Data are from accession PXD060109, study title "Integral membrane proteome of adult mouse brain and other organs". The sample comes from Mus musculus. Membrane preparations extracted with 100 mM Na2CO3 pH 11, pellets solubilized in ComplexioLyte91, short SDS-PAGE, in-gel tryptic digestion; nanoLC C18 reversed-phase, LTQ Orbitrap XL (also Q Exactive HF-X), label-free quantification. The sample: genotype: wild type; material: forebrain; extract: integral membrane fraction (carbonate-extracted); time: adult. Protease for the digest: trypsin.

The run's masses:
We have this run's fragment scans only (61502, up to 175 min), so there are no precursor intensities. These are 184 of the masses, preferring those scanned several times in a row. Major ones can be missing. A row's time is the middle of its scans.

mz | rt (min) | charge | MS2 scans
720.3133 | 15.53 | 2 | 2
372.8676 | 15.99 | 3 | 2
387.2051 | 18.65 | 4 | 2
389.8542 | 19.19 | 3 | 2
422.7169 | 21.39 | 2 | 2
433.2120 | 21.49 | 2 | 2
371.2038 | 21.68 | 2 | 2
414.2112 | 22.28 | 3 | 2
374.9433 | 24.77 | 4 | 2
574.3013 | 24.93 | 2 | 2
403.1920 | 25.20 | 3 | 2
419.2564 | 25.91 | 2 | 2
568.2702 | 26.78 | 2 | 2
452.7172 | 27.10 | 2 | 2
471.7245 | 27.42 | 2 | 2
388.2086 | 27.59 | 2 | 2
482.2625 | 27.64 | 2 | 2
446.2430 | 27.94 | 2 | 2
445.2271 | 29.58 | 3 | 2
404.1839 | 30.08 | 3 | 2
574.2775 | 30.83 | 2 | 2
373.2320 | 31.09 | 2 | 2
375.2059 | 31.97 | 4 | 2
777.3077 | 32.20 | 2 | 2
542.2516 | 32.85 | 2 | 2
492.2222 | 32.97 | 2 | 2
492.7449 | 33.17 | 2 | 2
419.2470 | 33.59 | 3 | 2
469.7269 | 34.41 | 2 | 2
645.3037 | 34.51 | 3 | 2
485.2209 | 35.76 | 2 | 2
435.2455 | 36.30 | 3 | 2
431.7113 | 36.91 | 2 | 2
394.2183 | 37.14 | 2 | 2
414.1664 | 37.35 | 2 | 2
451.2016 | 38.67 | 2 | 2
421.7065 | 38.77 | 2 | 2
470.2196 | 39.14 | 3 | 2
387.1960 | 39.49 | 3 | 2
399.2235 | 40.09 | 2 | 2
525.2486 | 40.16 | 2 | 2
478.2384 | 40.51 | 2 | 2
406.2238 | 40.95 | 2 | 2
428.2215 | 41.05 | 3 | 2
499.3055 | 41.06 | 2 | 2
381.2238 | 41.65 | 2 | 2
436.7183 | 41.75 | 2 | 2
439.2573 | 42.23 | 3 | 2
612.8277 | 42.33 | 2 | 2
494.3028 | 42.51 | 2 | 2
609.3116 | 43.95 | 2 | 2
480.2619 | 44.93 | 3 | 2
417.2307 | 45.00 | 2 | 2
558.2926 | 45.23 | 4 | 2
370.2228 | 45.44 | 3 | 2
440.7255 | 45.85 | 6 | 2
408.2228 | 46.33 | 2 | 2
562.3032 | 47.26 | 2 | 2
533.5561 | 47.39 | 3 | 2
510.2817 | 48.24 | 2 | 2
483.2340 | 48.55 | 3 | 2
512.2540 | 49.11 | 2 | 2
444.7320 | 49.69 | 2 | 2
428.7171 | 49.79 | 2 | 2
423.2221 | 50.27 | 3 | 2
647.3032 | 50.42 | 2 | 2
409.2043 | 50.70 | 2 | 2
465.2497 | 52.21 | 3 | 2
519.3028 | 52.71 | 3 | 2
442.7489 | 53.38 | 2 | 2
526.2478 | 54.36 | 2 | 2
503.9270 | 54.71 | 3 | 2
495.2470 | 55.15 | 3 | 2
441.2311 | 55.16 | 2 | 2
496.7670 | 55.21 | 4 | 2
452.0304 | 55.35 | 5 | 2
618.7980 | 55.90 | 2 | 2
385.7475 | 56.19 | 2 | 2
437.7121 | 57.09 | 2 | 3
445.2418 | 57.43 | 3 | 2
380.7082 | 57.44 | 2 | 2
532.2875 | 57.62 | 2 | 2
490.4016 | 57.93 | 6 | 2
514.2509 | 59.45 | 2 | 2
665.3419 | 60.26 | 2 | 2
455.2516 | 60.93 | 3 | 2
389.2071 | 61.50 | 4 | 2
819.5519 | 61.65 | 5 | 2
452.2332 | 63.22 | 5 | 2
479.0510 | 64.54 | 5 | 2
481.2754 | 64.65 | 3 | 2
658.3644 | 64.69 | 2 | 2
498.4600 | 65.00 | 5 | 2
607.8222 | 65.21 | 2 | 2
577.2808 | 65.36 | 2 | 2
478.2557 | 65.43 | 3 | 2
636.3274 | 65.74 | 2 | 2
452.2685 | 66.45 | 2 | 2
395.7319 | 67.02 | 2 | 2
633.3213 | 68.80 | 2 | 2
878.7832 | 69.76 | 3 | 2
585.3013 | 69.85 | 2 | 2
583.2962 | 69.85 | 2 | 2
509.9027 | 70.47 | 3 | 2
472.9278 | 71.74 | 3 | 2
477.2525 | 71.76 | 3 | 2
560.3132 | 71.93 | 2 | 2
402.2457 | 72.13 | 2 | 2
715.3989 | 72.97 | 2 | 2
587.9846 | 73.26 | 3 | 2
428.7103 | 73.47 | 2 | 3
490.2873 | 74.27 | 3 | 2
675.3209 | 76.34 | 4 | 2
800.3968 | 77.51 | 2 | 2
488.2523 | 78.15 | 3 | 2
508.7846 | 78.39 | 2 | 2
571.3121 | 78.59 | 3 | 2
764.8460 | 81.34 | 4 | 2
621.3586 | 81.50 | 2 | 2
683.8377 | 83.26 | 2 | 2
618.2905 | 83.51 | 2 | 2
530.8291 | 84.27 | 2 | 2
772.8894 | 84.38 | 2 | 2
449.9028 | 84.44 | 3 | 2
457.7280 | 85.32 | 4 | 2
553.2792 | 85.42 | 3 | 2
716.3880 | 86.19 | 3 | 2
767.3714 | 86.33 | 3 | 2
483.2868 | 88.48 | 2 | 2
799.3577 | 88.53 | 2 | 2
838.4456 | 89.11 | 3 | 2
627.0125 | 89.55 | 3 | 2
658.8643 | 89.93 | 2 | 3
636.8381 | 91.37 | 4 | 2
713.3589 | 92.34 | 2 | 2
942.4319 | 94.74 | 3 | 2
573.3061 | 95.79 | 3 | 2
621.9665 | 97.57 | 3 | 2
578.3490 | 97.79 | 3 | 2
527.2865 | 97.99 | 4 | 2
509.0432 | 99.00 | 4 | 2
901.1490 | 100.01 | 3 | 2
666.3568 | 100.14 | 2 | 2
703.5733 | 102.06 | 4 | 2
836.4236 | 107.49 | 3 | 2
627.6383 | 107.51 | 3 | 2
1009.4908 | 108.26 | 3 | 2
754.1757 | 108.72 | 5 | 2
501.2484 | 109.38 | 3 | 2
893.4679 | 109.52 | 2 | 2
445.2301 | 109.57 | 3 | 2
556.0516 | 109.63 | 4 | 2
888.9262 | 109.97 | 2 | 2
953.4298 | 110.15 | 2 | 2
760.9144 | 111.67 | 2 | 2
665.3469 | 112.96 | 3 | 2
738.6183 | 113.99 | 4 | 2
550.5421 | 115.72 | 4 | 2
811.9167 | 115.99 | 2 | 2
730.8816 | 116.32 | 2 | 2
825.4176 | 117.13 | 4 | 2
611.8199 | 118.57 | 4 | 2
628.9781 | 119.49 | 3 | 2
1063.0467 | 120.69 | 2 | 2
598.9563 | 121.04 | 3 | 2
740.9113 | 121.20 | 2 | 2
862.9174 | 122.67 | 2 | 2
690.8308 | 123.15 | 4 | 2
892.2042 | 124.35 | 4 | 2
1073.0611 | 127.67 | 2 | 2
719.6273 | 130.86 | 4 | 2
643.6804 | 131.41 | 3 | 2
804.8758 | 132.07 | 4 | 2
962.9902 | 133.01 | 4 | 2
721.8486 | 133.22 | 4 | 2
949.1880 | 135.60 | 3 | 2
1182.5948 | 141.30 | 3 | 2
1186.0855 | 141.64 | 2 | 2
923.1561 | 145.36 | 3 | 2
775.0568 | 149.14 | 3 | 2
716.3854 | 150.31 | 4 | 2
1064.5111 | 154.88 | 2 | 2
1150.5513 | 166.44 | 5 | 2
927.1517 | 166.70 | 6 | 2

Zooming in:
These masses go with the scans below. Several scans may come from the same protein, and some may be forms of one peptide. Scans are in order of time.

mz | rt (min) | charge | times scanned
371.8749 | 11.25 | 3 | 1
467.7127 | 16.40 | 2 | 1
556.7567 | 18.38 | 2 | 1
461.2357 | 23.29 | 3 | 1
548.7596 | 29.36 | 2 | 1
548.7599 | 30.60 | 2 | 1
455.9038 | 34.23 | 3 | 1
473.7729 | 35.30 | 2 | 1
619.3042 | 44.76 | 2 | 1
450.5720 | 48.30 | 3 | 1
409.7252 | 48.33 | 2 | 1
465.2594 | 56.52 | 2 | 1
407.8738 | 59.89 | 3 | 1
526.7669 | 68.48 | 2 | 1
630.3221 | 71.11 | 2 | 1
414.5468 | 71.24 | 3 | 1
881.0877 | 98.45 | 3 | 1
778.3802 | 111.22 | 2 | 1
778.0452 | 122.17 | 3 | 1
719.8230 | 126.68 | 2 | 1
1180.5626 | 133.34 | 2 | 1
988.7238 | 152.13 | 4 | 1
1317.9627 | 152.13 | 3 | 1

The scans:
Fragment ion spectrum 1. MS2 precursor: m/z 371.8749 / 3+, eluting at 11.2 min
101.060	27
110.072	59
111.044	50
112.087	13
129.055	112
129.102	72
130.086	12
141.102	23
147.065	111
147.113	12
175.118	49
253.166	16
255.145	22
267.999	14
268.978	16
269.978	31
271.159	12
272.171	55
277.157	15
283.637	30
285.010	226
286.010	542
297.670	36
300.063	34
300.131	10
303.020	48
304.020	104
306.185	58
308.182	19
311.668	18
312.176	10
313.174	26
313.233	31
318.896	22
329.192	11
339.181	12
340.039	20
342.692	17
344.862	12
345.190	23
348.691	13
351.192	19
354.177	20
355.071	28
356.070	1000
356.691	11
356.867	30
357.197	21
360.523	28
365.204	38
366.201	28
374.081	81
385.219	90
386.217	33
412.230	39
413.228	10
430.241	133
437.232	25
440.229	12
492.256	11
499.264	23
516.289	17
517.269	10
Peptide: LRDNK[Carbamidomethyl]GTPR, tentative
Fragment assignments:
- immonium R-17, 112.087
- y1, 175.118
- b2-17, 253.166
- y2-17, 255.145
- y2, 272.171
- y5^2, 308.182
- b5^2, 342.692
- y6-17^2, 356.691
- y6^2, 365.204
- precursor-17^3, 366.201
- b3, 385.219
- y4-18, 412.230
- y4, 430.241
- y8-17^2, 492.256
- b4, 499.264

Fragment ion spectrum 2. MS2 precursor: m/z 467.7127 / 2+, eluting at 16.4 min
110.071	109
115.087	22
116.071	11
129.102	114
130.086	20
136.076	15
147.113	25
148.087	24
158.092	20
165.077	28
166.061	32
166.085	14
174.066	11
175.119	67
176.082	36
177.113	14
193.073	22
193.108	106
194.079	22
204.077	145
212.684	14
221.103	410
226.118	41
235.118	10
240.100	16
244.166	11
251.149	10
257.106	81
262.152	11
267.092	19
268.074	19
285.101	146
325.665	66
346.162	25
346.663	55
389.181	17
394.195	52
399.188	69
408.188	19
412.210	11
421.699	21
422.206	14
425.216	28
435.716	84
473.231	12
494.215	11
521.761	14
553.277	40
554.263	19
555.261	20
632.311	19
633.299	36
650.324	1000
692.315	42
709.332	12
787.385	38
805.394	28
Peptide: M[Oxidation]HPQYSR, firm
Fragment assignments:
- immonium H, 110.071
- immonium Y, 136.076
- y1-17, 158.092
- y1, 175.119
- b2-64, 221.103
- internal PQ, 226.118
- internal HP, 235.118
- a2, 257.106
- y2, 262.152
- b2-18, 267.092
- b2, 285.101
- y5^2, 325.665
- internal PQY, 389.181
- y6^2, 394.195
- y3-17, 408.188
- y3, 425.216
- precursor-64^2, 435.716
- y4, 553.277
- y5-18, 632.311
- y5-17, 633.299
- y5, 650.324
- y6, 787.385

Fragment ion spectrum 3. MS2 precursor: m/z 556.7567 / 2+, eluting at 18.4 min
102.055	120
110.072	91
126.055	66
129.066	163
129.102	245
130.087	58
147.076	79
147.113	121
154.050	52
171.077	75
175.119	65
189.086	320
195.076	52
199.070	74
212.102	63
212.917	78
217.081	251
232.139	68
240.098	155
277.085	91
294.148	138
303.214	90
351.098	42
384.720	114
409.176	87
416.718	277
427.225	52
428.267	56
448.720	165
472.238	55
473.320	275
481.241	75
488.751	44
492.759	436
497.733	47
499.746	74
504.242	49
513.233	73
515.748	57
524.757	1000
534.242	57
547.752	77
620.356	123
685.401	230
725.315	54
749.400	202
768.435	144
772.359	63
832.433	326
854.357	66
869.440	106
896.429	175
Peptide: SEM[Oxidation]EM[Oxidation]GLRK, firm
Fragment assignments:
- immonium E, 102.055
- y1-18, 129.102
- y1-17, 130.087
- y1, 147.113
- a2, 189.086
- b2-18, 199.070
- b2, 217.081
- y2, 303.214
- y7-64^2, 416.718
- y7^2, 448.720
- y4, 473.320
- y8-64^2, 481.241
- y8-18^2, 504.242
- y8^2, 513.233
- precursor-64^2, 524.757
- precursor-18^2, 547.752
- y5, 620.356
- y6-64, 685.401
- y6, 749.400
- y7-64, 832.433
- y7, 896.429

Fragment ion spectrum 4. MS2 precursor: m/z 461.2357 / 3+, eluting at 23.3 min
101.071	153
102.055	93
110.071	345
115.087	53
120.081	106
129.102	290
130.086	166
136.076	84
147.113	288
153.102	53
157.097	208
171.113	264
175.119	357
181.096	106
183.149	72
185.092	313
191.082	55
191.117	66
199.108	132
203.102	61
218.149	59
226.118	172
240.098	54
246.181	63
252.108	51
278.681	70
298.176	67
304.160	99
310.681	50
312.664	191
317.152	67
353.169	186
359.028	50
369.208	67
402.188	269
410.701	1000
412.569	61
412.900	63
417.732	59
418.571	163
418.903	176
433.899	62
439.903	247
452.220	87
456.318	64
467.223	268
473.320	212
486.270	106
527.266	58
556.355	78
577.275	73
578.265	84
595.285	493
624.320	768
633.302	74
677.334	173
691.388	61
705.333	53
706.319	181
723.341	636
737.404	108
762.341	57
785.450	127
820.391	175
Compared with scan 3, this peptide measures about 269.19 Da heavier. Shared peaks include scan 3's y1 and y4. Moved by the same mass: that scan's b2 to 486.270 (b4 here).
Peptide: LRSEM[Oxidation]EM[Oxidation]GLRK, good
Fragment assignments:
- immonium E, 102.055
- y1-18, 129.102
- y1-17, 130.086
- y1, 147.113
- y5-64^2, 278.681
- y5^2, 310.681
- b5^2, 317.152
- precursor-64^3, 439.903
- y4, 473.320
- b4, 486.270
- y5-64, 556.355
- b5, 633.302
- b6, 762.341

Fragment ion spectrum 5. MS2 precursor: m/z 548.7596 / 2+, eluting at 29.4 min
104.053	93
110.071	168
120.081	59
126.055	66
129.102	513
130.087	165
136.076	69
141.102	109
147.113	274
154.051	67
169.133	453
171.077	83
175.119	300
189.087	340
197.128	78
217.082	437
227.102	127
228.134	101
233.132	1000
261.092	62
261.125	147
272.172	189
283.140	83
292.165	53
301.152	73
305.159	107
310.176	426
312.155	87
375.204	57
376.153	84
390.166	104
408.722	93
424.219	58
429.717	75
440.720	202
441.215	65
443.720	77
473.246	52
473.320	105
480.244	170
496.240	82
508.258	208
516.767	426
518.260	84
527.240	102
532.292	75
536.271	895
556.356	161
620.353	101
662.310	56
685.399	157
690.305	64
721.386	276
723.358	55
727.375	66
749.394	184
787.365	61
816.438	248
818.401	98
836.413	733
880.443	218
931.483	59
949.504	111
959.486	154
Against scan 3, the neutral mass is about 15.99 Da lighter. Shared peaks include scan 3's b2, y1, y4, y5 and y6. Shifted by that mass, divided by the ion's charge: that scan's y7 to 880.443, y7^2 to 440.720.
Peptide: SEMEM[Oxidation]GLRK, firm
Fragment assignments:
- immonium M, 104.053
- y1-18, 129.102
- y1-17, 130.087
- y1, 147.113
- a2, 189.087
- b2, 217.082
- y6^2, 375.204
- y7-64^2, 408.722
- y7^2, 440.720
- y4, 473.320
- y8-18^2, 496.240
- y5-64, 556.356
- y5, 620.353
- y6-64, 685.399
- y6, 749.394
- y7-64, 816.438
- y7, 880.443

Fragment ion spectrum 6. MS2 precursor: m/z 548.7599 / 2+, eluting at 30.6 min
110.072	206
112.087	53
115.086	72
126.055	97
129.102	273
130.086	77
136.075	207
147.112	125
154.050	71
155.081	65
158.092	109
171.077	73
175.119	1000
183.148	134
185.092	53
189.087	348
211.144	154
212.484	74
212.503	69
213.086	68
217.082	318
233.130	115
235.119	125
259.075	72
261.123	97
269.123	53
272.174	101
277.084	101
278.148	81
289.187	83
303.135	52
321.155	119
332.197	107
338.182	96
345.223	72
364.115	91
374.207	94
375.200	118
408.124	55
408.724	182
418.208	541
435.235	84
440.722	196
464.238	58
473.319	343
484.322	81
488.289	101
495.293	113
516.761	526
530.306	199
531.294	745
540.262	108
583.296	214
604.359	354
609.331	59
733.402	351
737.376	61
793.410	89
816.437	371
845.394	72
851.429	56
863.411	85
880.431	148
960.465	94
Same precursor as scan 5. A modification may sit on another residue here, which would move the fragments between the two sites. Recurring here: scan 5's b2, y1, y4, y7 and y7^2.
Peptide: SEM[Oxidation]EMGLRK, firm
Fragment assignments:
- immonium R-17, 112.087
- y1-18, 129.102
- y1-17, 130.086
- y1, 147.112
- a2, 189.087
- b2, 217.082
- b3, 364.115
- internal M[Oxidation]EM, 408.124
- y7-64^2, 408.724
- y7^2, 440.722
- y4, 473.319
- precursor-64^2, 516.761
- y5, 604.359
- y6, 733.402
- y7-64, 816.437
- y7-17, 863.411
- y7, 880.431

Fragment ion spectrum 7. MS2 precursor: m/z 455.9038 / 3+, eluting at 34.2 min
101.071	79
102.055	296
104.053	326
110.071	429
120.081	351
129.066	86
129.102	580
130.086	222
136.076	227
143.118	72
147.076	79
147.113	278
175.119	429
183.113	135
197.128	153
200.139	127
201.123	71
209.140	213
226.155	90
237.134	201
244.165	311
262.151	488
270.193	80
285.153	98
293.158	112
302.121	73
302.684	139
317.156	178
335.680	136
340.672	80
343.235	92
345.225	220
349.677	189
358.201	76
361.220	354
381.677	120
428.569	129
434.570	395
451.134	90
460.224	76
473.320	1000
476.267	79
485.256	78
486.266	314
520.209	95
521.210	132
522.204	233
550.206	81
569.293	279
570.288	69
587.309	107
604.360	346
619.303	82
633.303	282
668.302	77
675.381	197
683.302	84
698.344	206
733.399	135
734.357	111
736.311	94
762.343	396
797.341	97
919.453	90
Against scan 4, this peptide measures about 16.00 Da lighter. The peaks in common include that scan's b4, b5, b5^2, b6, y1 and y4. Shifted by that mass, divided by the ion's charge: scan 4's y5^2 to 302.684.
Peptide: LRSEM[Oxidation]EMGLRK, firm
Fragment assignments:
- immonium E, 102.055
- immonium M, 104.053
- y1-18, 129.102
- y1-17, 130.086
- y1, 147.113
- y3-17^2, 200.139
- b2, 270.193
- y5^2, 302.684
- b5^2, 317.156
- y6-18^2, 358.201
- b6^2, 381.677
- precursor-64^3, 434.570
- y4, 473.320
- b4, 486.266
- y5, 604.360
- b5, 633.303
- b6-64, 698.344
- y6, 733.399
- b6, 762.343

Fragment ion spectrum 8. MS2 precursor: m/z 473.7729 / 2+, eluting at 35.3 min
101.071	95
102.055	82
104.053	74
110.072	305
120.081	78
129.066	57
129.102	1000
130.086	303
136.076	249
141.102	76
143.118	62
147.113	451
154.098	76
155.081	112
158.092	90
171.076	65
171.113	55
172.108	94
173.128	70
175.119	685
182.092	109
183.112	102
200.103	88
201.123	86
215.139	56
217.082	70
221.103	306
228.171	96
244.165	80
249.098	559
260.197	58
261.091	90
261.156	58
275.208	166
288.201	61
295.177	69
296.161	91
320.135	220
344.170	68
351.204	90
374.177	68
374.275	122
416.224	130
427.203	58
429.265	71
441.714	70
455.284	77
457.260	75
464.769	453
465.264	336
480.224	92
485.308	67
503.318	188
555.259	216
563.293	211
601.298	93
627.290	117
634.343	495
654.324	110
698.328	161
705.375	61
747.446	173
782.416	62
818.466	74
Peptide: QALMEVKK, firm
Fragment assignments:
- a1, 101.071
- immonium E, 102.055
- immonium M, 104.053
- y1-18, 129.102
- y1-17, 130.086
- y1, 147.113
- a2, 172.108
- b2-18, 182.092
- b2, 200.103
- y2, 275.208
- b3-18, 295.177
- b3-17, 296.161
- internal LME, 374.177
- y3, 374.275
- b4-17, 427.203
- precursor-18^2, 464.769
- precursor-17^2, 465.264
- y4-18, 485.308
- y4, 503.318
- b5-18, 555.259
- b6-18, 654.324
- y6, 747.446
- b7-18, 782.416

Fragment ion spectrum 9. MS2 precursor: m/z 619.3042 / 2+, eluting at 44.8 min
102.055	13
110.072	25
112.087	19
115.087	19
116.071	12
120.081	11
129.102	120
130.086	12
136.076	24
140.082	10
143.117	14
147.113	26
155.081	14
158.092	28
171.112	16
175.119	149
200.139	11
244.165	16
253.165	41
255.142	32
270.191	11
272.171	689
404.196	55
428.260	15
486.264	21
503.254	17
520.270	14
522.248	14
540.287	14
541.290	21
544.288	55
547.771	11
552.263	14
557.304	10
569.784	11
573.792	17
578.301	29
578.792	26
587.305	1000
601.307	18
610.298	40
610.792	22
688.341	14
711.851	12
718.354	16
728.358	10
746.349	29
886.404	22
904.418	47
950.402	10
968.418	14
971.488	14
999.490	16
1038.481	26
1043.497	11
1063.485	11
Peptide: LRSEMEM[Oxidation]GLR, good or LRSEM[Oxidation]EMGLR, speculative
Fragment assignments (first sequence):
- immonium E, 102.055
- immonium R-17, 112.087
- y1-17, 158.092
- y1, 175.119
- b2-17, 253.165
- b2, 270.191
- y4-64, 428.260
- b4, 486.264
- y5-64, 557.304
- precursor-64^2, 587.305
- precursor-18^2, 610.298
- precursor-17^2, 610.792
- y6-64, 688.341
- a6, 718.354
- b6, 746.349
- b8-64, 886.404
- y8-64, 904.418
- b8, 950.402
- y8, 968.418
- b9-64, 999.490
- b9, 1063.485

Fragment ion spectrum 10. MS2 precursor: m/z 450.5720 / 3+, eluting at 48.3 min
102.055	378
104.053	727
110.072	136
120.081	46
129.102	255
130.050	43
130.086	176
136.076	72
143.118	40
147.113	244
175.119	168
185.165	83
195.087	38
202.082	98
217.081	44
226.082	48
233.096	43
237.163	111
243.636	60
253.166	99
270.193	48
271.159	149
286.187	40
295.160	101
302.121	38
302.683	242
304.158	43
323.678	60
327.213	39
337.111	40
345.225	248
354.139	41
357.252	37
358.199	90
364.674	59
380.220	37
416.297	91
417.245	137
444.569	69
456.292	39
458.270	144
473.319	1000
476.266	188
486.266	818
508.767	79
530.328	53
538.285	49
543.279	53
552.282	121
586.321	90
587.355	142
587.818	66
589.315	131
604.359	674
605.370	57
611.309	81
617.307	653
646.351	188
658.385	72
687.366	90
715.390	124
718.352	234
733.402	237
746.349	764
Against scan 7, this peptide measures about 16.00 Da lighter. Shared peaks include scan 7's b2, b4, y1, y4, y5, y5^2 and y6. Shifted by that mass: that scan's b5 to 617.307, b6 to 746.349.
Peptide: LRSEMEMGLRK, firm
Fragment assignments:
- immonium E, 102.055
- immonium M, 104.053
- y1-18, 129.102
- y1-17, 130.086
- y1, 147.113
- internal SE, 217.081
- y4^2, 237.163
- b4^2, 243.636
- b2-17, 253.166
- b2, 270.193
- y2-17, 286.187
- y5^2, 302.683
- internal GLR, 327.213
- y6-18^2, 358.199
- b6-18^2, 364.674
- y3, 416.297
- precursor-18^3, 444.569
- y4-17, 456.292
- a4, 458.270
- y4, 473.319
- b4, 486.266
- a5, 589.315
- y5, 604.359
- b5, 617.307
- y6-18, 715.390
- a6, 718.352
- y6, 733.402
- b6, 746.349

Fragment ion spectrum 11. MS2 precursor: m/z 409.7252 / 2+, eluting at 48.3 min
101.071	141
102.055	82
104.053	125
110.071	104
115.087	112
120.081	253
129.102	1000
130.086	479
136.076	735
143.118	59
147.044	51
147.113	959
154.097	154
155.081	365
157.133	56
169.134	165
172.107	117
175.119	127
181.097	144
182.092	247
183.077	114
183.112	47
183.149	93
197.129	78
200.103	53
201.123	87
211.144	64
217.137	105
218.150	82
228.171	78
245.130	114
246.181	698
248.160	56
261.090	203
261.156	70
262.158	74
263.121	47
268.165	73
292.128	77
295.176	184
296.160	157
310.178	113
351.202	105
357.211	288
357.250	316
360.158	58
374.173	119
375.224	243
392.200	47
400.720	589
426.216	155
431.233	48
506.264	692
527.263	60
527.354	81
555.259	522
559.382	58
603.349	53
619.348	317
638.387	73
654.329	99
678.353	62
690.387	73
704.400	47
Relative to scan 8, this peptide measures about 128.10 Da lighter. Recurring here: that scan's b2 and y1. Moved by the same mass: scan 8's y3 to 246.181 (y2 here), y4 to 375.224 (y3 here), y6 to 619.348 (y5 here).
Peptide: QALMEVK, firm
Fragment assignments:
- a1, 101.071
- immonium E, 102.055
- immonium M, 104.053
- y1-18, 129.102
- y1-17, 130.086
- y1, 147.113
- a2, 172.107
- b2-18, 182.092
- b2-17, 183.077
- b2, 200.103
- internal LM-28, 217.137
- y2-18, 228.171
- internal LM, 245.130
- y2, 246.181
- internal ME, 261.090
- b3-18, 295.176
- b3-17, 296.160
- y5^2, 310.178
- y3-18, 357.211
- internal MEV, 360.158
- internal LME, 374.173
- y3, 375.224
- precursor-18^2, 400.720
- b4-18, 426.216
- y4, 506.264
- b5-18, 555.259
- y5, 619.348
- b6-18, 654.329
- y6, 690.387

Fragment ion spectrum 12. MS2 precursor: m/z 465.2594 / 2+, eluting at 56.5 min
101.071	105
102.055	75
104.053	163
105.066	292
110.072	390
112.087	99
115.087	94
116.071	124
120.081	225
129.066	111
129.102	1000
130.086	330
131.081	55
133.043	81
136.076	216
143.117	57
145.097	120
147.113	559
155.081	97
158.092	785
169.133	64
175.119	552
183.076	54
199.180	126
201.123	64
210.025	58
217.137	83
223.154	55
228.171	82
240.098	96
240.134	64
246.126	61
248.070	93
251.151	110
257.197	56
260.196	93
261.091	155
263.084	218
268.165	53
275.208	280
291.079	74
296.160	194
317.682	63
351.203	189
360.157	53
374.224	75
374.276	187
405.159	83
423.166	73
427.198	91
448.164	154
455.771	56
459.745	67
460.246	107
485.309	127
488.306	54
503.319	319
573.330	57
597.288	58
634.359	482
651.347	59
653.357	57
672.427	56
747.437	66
Against scan 8, this peptide measures about 17.03 Da lighter. The peaks in common include that scan's y1, y2, y3, y4 and y6. Moved by the same mass: scan 8's b2 to 183.076.
Peptide: [Gln->pyro-Glu]-QALMEVKK, firm
Fragment assignments:
- immonium Q, 101.071
- immonium E, 102.055
- immonium M, 104.053
- y1-18, 129.102
- y1-17, 130.086
- y1, 147.113
- a2, 155.081
- b2, 183.076
- y2-18, 257.197
- a3, 268.165
- y2, 275.208
- b3, 296.160
- y5^2, 317.682
- internal MEV, 360.157
- y6^2, 374.224
- y3, 374.276
- b4, 427.198
- y4-18, 485.309
- y4, 503.319
- y5, 634.359
- y6, 747.437

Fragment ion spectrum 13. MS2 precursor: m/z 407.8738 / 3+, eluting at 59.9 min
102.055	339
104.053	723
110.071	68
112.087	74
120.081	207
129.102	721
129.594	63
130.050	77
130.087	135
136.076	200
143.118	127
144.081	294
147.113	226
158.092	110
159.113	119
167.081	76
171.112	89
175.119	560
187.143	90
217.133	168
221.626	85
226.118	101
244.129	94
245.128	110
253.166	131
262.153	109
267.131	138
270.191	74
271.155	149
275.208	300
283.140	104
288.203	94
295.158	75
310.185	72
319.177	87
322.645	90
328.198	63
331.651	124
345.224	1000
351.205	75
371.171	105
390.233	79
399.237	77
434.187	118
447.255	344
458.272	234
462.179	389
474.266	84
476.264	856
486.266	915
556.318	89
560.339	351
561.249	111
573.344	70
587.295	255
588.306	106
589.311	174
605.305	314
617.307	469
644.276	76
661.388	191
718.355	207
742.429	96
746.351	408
Compared with scan 9, the neutral mass is about 15.99 Da lighter. Shared peaks include that scan's b2, b4, b6 and y1.
Peptide: LRSEMEMGLR, firm
Fragment assignments:
- immonium E, 102.055
- immonium M, 104.053
- immonium R-17, 112.087
- internal GL-28, 143.118
- y1-17, 158.092
- internal GL, 171.112
- y1, 175.119
- b2-17, 253.166
- b2, 270.191
- y2, 288.203
- y3-17, 328.198
- y3, 345.224
- a4, 458.272
- y4, 476.264
- b4, 486.266
- y5-18, 587.295
- a5, 589.311
- y5, 605.305
- b5, 617.307
- a6, 718.355
- b6, 746.351

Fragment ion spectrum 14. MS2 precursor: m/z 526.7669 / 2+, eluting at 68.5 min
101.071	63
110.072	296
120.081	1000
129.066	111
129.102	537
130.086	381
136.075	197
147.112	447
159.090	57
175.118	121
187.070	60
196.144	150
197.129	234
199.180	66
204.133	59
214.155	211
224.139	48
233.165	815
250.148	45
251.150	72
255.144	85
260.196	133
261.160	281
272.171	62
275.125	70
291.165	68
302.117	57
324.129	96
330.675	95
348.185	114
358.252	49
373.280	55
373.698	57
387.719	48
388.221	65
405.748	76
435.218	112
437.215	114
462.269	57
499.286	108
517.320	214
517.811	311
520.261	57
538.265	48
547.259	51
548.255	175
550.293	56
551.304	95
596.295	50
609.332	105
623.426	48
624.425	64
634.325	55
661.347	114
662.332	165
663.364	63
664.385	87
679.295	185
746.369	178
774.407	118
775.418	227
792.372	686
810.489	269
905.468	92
Peptide: FLLS[Formyl]ESGSGK, good
Fragment assignments:
- immonium F, 120.081
- y1-18, 129.102
- y1-17, 130.086
- y1, 147.112
- y2, 204.133
- a2, 233.165
- b2, 261.160
- y3, 291.165
- y4, 348.185
- y5, 435.218
- y8, 792.372

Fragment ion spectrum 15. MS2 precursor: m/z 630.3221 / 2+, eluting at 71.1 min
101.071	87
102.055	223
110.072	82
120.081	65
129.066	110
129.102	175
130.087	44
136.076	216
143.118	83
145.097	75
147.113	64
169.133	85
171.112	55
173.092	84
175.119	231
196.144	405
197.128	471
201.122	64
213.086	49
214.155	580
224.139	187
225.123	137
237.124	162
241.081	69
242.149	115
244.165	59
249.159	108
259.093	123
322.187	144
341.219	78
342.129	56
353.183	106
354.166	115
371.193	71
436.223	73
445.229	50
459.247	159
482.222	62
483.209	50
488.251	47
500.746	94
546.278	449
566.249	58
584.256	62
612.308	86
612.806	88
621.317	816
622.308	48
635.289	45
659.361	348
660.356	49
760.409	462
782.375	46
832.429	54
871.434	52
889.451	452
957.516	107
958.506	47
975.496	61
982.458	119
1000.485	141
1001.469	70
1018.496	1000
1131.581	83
Peptide: QIEETLSHFR, firm
Fragment assignments:
- a1, 101.071
- immonium E, 102.055
- immonium H, 110.072
- immonium F, 120.081
- y1, 175.119
- internal LS, 201.122
- a2, 214.155
- b2-18, 224.139
- b2-17, 225.123
- internal EE-18, 241.081
- b2, 242.149
- internal EE, 259.093
- y2, 322.187
- b3-18, 353.183
- b3-17, 354.166
- b3, 371.193
- y7-18^2, 436.223
- y7^2, 445.229
- y3, 459.247
- b4-18, 482.222
- b4-17, 483.209
- y8-18^2, 500.746
- y4, 546.278
- b5-17, 584.256
- precursor-18^2, 621.317
- y5, 659.361
- y6, 760.409
- y7-18, 871.434
- y7, 889.451
- y8-18, 1000.485
- y8-17, 1001.469
- y8, 1018.496
- y9, 1131.581

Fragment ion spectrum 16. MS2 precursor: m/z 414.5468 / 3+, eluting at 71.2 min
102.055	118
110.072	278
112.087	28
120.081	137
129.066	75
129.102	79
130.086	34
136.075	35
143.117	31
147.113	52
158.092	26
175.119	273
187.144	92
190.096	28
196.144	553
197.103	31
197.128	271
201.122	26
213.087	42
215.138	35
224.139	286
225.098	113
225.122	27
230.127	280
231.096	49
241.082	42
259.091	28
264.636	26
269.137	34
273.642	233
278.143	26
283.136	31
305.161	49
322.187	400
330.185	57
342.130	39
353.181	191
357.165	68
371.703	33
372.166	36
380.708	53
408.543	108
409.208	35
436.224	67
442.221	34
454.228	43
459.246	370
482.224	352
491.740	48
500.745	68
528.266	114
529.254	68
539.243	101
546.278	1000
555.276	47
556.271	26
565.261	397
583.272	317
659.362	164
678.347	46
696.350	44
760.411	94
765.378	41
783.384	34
Against scan 15, this peptide measures about 18.01 Da lighter. Shared peaks include that scan's y1, y2, y3, y4, y5 and y6. Moved by the same mass, divided by the ion's charge: that scan's y7^2 to 436.224.
Peptide: QIEE[Dehydrated]TLSHFR, fair or QIEET[Dehydrated]LSHFR, speculative or QIE[Dehydrated]ETLSHFR, speculative
Fragment assignments (first sequence):
- immonium E, 102.055
- immonium H, 110.072
- immonium R-17, 112.087
- immonium F, 120.081
- y1-17, 158.092
- y1, 175.119
- internal TL-28, 187.144
- internal SH-28, 197.103
- internal TL-18, 197.128
- internal LS, 201.122
- internal E[Dehydrated]T, 213.087
- internal TL, 215.138
- b2-18, 224.139
- internal SH, 225.098
- b2-17, 225.122
- y3^2, 230.127
- internal EE[Dehydrated], 241.082
- y4-18^2, 264.636
- y4^2, 273.642
- y2-17, 305.161
- y2, 322.187
- y5^2, 330.185
- internal EE[Dehydrated]T, 342.130
- b3-18, 353.181
- y6-18^2, 371.703
- internal SHF, 372.166
- y6^2, 380.708
- precursor-18^3, 408.543
- y7^2, 436.224
- y3-17, 442.221
- a4, 454.228
- y3, 459.246
- b4, 482.224
- y8-18^2, 491.740
- y8^2, 500.745
- y4-18, 528.266
- y4-17, 529.254
- y4, 546.278
- a5, 555.276
- b5-18, 565.261
- b5, 583.272
- y5, 659.362
- b6-18, 678.347
- b6, 696.350
- y6, 760.411
- b7-18, 765.378
- b7, 783.384

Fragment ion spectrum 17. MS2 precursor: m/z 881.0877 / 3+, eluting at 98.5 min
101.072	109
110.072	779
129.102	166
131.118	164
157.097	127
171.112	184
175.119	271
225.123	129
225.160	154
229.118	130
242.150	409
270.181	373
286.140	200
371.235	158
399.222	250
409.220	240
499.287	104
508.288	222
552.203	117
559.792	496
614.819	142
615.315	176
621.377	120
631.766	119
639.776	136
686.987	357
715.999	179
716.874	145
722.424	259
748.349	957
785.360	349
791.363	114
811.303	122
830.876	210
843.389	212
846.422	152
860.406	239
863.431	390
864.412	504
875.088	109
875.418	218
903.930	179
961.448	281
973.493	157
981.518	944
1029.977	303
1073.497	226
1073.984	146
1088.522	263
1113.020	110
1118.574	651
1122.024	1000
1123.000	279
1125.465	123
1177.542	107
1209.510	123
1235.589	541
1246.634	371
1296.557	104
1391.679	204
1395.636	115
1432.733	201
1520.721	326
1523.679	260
Peptide: LGVEPSHDDC[Carbamidomethyl]VSVQHVC[Carbamidomethyl]TIVSFR, firm
Fragment assignments:
- immonium Q, 101.072
- immonium H, 110.072
- internal GV-28, 129.102
- internal GV, 157.097
- b2, 171.112
- y1, 175.119
- internal VE, 229.118
- b3, 270.181
- internal GVE, 286.140
- b4, 399.222
- y3, 409.220
- y4, 508.288
- internal PSHDD, 552.203
- y9^2, 559.792
- y10-18^2, 614.819
- y10-17^2, 615.315
- y5, 621.377
- b12-18^2, 639.776
- y12^2, 716.874
- y6, 722.424
- y20^3, 791.363
- b15^2, 830.876
- y22^3, 843.389
- y14^2, 846.422
- precursor-18^3, 875.088
- precursor-17^3, 875.418
- y15^2, 903.930
- y16^2, 961.448
- y8, 981.518
- y17^2, 1029.977
- y18^2, 1073.497
- y19-18^2, 1113.020
- y9, 1118.574
- y19^2, 1122.024
- y20-18^2, 1177.542
- b11, 1209.510
- y10, 1246.634
- b12, 1296.557
- b13, 1395.636
- y12, 1432.733
- b14, 1523.679

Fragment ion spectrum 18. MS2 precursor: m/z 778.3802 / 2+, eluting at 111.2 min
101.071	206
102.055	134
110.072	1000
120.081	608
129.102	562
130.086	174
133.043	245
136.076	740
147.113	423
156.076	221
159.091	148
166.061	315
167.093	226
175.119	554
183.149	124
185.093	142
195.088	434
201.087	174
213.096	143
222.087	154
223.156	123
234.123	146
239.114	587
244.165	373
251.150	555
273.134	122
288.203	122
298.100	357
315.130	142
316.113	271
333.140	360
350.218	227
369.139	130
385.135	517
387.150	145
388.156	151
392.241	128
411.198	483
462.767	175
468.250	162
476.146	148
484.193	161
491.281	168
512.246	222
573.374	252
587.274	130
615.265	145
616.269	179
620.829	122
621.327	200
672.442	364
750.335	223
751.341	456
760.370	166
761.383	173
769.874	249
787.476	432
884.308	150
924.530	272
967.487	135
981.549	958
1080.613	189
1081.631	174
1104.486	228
Peptide: [Formyl]-ATDC[Carbamidomethyl]VGHDVATLLR, fair or AT[Formyl]DC[Carbamidomethyl]VGHDVATLLR, speculative
Fragment assignments (first sequence):
- immonium H, 110.072
- immonium C(cam), 133.043
- y1, 175.119
- b2, 201.087
- y2, 288.203
- b3-18, 298.100
- b3, 316.113
- y8^2, 462.767
- b4, 476.146
- y9^2, 491.281
- y5, 573.374
- y11^2, 620.829
- y6, 672.442
- precursor-17^2, 769.874
- y7, 787.476
- b8, 884.308
- y8, 924.530
- y9, 981.549
- y10, 1080.613

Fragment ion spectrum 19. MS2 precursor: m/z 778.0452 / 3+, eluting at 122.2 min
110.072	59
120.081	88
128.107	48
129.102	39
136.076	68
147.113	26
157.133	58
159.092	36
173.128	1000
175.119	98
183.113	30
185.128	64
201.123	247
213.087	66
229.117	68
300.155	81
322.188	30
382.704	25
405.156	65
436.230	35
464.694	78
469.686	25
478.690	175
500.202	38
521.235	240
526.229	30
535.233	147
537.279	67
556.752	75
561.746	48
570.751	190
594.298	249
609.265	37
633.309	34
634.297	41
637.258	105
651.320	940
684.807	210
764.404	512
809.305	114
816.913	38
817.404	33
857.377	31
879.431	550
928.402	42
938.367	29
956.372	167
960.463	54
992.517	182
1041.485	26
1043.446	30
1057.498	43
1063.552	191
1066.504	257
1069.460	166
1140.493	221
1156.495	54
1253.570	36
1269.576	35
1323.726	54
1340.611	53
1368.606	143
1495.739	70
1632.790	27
Peptide: SIPDGTEHGDFLALDLGGTNFR, firm
Fragment assignments:
- immonium H, 110.072
- immonium F, 120.081
- internal LA-28, 157.133
- a2, 173.128
- y1, 175.119
- b2-18, 183.113
- internal LA, 185.128
- b2, 201.123
- internal PD, 213.087
- internal LD, 229.117
- internal ALD, 300.155
- y2, 322.188
- y7^2, 382.704
- y3, 436.230
- y4, 537.279
- y5, 594.298
- y6-18, 633.309
- y6-17, 634.297
- internal PDGTEH, 637.258
- y6, 651.320
- y7, 764.404
- y15^2, 816.913
- y8, 879.431
- y18^2, 960.463
- y9, 992.517
- y20-18^2, 1057.498
- y10, 1063.552
- y20^2, 1066.504
- b11, 1156.495
- b12, 1269.576
- b13, 1340.611

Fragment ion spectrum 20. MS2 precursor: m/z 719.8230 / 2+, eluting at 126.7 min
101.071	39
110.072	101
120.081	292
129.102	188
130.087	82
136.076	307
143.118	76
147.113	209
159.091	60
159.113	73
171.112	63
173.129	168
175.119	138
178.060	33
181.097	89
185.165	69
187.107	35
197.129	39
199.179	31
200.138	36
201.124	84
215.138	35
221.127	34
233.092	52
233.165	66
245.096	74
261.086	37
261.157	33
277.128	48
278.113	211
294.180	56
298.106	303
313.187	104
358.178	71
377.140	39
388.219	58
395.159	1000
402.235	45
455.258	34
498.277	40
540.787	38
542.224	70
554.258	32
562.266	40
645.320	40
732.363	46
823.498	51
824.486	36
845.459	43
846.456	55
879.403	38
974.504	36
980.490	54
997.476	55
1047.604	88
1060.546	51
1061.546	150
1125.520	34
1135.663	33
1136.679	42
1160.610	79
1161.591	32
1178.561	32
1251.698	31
Peptide: M[Oxidation]PLGFTFSFPC[Trioxidation]K, fair or MP[Oxidation]LGFTFSFPC[Trioxidation]K, speculative
Fragment assignments (first sequence):
- immonium F, 120.081
- y1-18, 129.102
- y1-17, 130.087
- y1, 147.113
- b2-64, 181.097
- b2, 245.096
- b3-64, 294.180
- y2, 298.106
- b3, 358.178
- y3, 395.159
- y4, 542.224
- b5, 562.266
- b8-18, 879.403
- b9-64, 980.490

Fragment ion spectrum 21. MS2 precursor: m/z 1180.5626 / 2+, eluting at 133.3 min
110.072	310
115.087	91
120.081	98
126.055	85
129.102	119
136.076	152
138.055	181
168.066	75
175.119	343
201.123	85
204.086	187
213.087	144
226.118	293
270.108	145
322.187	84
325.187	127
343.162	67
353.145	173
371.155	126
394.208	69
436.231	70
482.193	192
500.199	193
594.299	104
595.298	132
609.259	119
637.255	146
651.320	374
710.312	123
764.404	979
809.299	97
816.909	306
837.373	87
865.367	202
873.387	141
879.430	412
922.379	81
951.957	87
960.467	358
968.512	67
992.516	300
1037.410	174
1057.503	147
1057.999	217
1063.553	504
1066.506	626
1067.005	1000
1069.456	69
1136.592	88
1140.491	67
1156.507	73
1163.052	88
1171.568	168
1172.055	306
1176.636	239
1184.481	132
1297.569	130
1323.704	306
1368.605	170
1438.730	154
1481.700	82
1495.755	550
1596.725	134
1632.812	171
Compared with scan 19, this peptide measures about 28.00 Da heavier. Recurring here: scan 19's y6, y7, y8, y9, y10, y15^2, y18^2 and y20^2. Shifted by that mass: that scan's b11 to 1184.481, b12 to 1297.569, b13 to 1368.605.
Peptide: S[Formyl]IPDGTEHGDFLALDLGGTNFR, tentative or [Formyl]-SIPDGTEHGDFLALDLGGTNFR, speculative
Fragment assignments (first sequence):
- immonium H, 110.072
- immonium F, 120.081
- y1, 175.119
- a2, 201.123
- internal PD, 213.087
- internal PDG, 270.108
- y2, 322.187
- internal DLGG, 343.162
- internal PDGT, 371.155
- y3, 436.231
- internal PDGTE, 500.199
- y5, 594.299
- internal PDGTEH, 637.255
- y6, 651.320
- y7, 764.404
- y15^2, 816.909
- a8, 837.373
- b8, 865.367
- y8, 879.430
- y18-17^2, 951.957
- y18^2, 960.467
- y9, 992.516
- b10, 1037.410
- y20-18^2, 1057.503
- y20-17^2, 1057.999
- y10, 1063.553
- y20^2, 1066.506
- y20^2 13C, 1067.005
- precursor-17^2, 1172.055
- y11, 1176.636
- b11, 1184.481
- b12, 1297.569
- y12, 1323.704
- b13, 1368.605
- y13, 1438.730
- b14, 1481.700
- y14, 1495.755
- b15, 1596.725
- y15, 1632.812

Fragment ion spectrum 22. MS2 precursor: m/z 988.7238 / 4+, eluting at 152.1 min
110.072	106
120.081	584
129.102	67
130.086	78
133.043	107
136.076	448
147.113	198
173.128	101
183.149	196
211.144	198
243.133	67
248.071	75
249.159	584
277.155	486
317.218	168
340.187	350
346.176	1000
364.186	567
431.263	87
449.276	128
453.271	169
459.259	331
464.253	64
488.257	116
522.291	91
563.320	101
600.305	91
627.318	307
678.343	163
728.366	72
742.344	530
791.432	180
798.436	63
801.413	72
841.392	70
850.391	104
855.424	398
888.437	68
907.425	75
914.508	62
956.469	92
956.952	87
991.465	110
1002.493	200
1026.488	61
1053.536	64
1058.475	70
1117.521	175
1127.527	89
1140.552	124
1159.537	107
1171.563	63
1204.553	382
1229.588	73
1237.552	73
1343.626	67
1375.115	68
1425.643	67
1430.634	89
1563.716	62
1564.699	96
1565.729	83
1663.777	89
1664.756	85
Peptide: IYSIPLEIM[Oxidation]QGTGDELFDHIVSC[Carbamidomethyl]ISDFLDYM[Oxidation]GIK, good
Fragment assignments:
- immonium H, 110.072
- immonium F, 120.081
- y1-18, 129.102
- y1-17, 130.086
- immonium C(cam), 133.043
- immonium Y, 136.076
- y1, 147.113
- internal IP-28, 183.149
- internal IP, 211.144
- internal LE, 243.133
- internal SC[Carbamidomethyl], 248.071
- a2, 249.159
- b2, 277.155
- y3, 317.218
- internal PLE, 340.187
- b3-18, 346.176
- b3, 364.186
- internal IPLE, 453.271
- b4-18, 459.259
- y4, 464.253
- y5-64, 563.320
- internal PLEIM[Oxidation], 600.305
- y5, 627.318
- y6-64, 678.343
- internal PLEIM[Oxidation]Q, 728.366
- y6, 742.344
- y7-64, 791.432
- b7-18, 798.436
- y7, 855.424
- y8, 1002.493
- y9, 1117.521
- y10-64, 1140.552
- y10, 1204.553
- b22-17^2, 1229.588
- y13, 1564.699
- b15, 1663.777

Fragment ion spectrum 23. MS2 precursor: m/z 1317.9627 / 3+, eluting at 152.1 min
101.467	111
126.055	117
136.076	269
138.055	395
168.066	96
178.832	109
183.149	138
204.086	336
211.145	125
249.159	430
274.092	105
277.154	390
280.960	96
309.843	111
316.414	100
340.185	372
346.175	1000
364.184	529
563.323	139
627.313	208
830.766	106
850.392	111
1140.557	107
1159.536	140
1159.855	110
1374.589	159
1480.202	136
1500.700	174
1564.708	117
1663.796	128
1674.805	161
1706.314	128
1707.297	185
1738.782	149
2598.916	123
The same neutral mass as scan 22, in a different charge state and at about the same time. Recurring here: scan 22's b2, b3, b15, y5 and y13.
Peptide: IYSIPLEIM[Oxidation]QGTGDELFDHIVSC[Carbamidomethyl]ISDFLDYM[Oxidation]GIK, tentative
Fragment assignments:
- immonium Y, 136.076
- internal IP-28, 183.149
- internal IP, 211.145
- a2, 249.159
- b2, 277.154
- internal PLE, 340.185
- b3-18, 346.175
- b3, 364.184
- y5, 627.313
- y10-64, 1140.557
- y13-64, 1500.700
- y13, 1564.708
- b15, 1663.796

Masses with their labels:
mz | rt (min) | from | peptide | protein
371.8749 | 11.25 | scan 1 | LRDNK[Carbamidomethyl]GTPR (only a guess) | Hk1, if the peptide is right
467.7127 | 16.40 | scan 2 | M[Oxidation]HPQYSR | Hk1
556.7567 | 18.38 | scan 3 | SEM[Oxidation]EM[Oxidation]GLRK | Hk1
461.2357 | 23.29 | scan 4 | LRSEM[Oxidation]EM[Oxidation]GLRK | Hk1
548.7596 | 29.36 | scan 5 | SEMEM[Oxidation]GLRK | Hk1
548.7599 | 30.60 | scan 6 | SEM[Oxidation]EMGLRK | Hk1
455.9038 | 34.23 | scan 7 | LRSEM[Oxidation]EMGLRK | Hk1
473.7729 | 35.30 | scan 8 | QALMEVKK | Hk1
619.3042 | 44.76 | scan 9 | LRSEMEM[Oxidation]GLR (site uncertain) | Hk1
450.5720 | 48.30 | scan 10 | LRSEMEMGLRK | Hk1
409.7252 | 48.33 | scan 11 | QALMEVK | Hk1
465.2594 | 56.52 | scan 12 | [Gln->pyro-Glu]-QALMEVKK | Hk1
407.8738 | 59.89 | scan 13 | LRSEMEMGLR | Hk1
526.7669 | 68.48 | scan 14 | FLLS[Formyl]ESGSGK | Hk1
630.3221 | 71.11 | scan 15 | QIEETLSHFR | Hk1
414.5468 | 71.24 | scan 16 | QIEE[Dehydrated]TLSHFR (site uncertain) | Hk1
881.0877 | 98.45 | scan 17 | LGVEPSHDDC[Carbamidomethyl]VSVQHVC[Carbamidomethyl]TIVSFR | Hk1
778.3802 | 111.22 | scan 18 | [Formyl]-ATDC[Carbamidomethyl]VGHDVATLLR (site uncertain) | Hk1
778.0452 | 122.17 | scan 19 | SIPDGTEHGDFLALDLGGTNFR | Hk1
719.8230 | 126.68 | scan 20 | M[Oxidation]PLGFTFSFPC[Trioxidation]K (site uncertain) | Hk1
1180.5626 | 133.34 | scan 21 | S[Formyl]IPDGTEHGDFLALDLGGTNFR (uncertain) | Hk1, if the peptide is right
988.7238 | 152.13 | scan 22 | IYSIPLEIM[Oxidation]QGTGDELFDHIVSC[Carbamidomethyl]ISDFLDYM[Oxidation]GIK | Hk1
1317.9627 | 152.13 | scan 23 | IYSIPLEIM[Oxidation]QGTGDELFDHIVSC[Carbamidomethyl]ISDFLDYM[Oxidation]GIK (uncertain) | Hk1, if the peptide is right

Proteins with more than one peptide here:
- Scans 2, 3, 4, 5, 6, 7, 8, 9, 10, 11, 12, 13, 14, 15, 16, 17, 18, 19, 20 and 22: 13 peptides of Hexokinase-1 (Hk1, P17710). These scans cover residues 415-437, 475-481, 498-507, 525-534, 538-545, 547-557, 574-595, 615-648, 652-663 and 681-694 of its 974 residues. Scans 1, 21 and 23 may belong here too.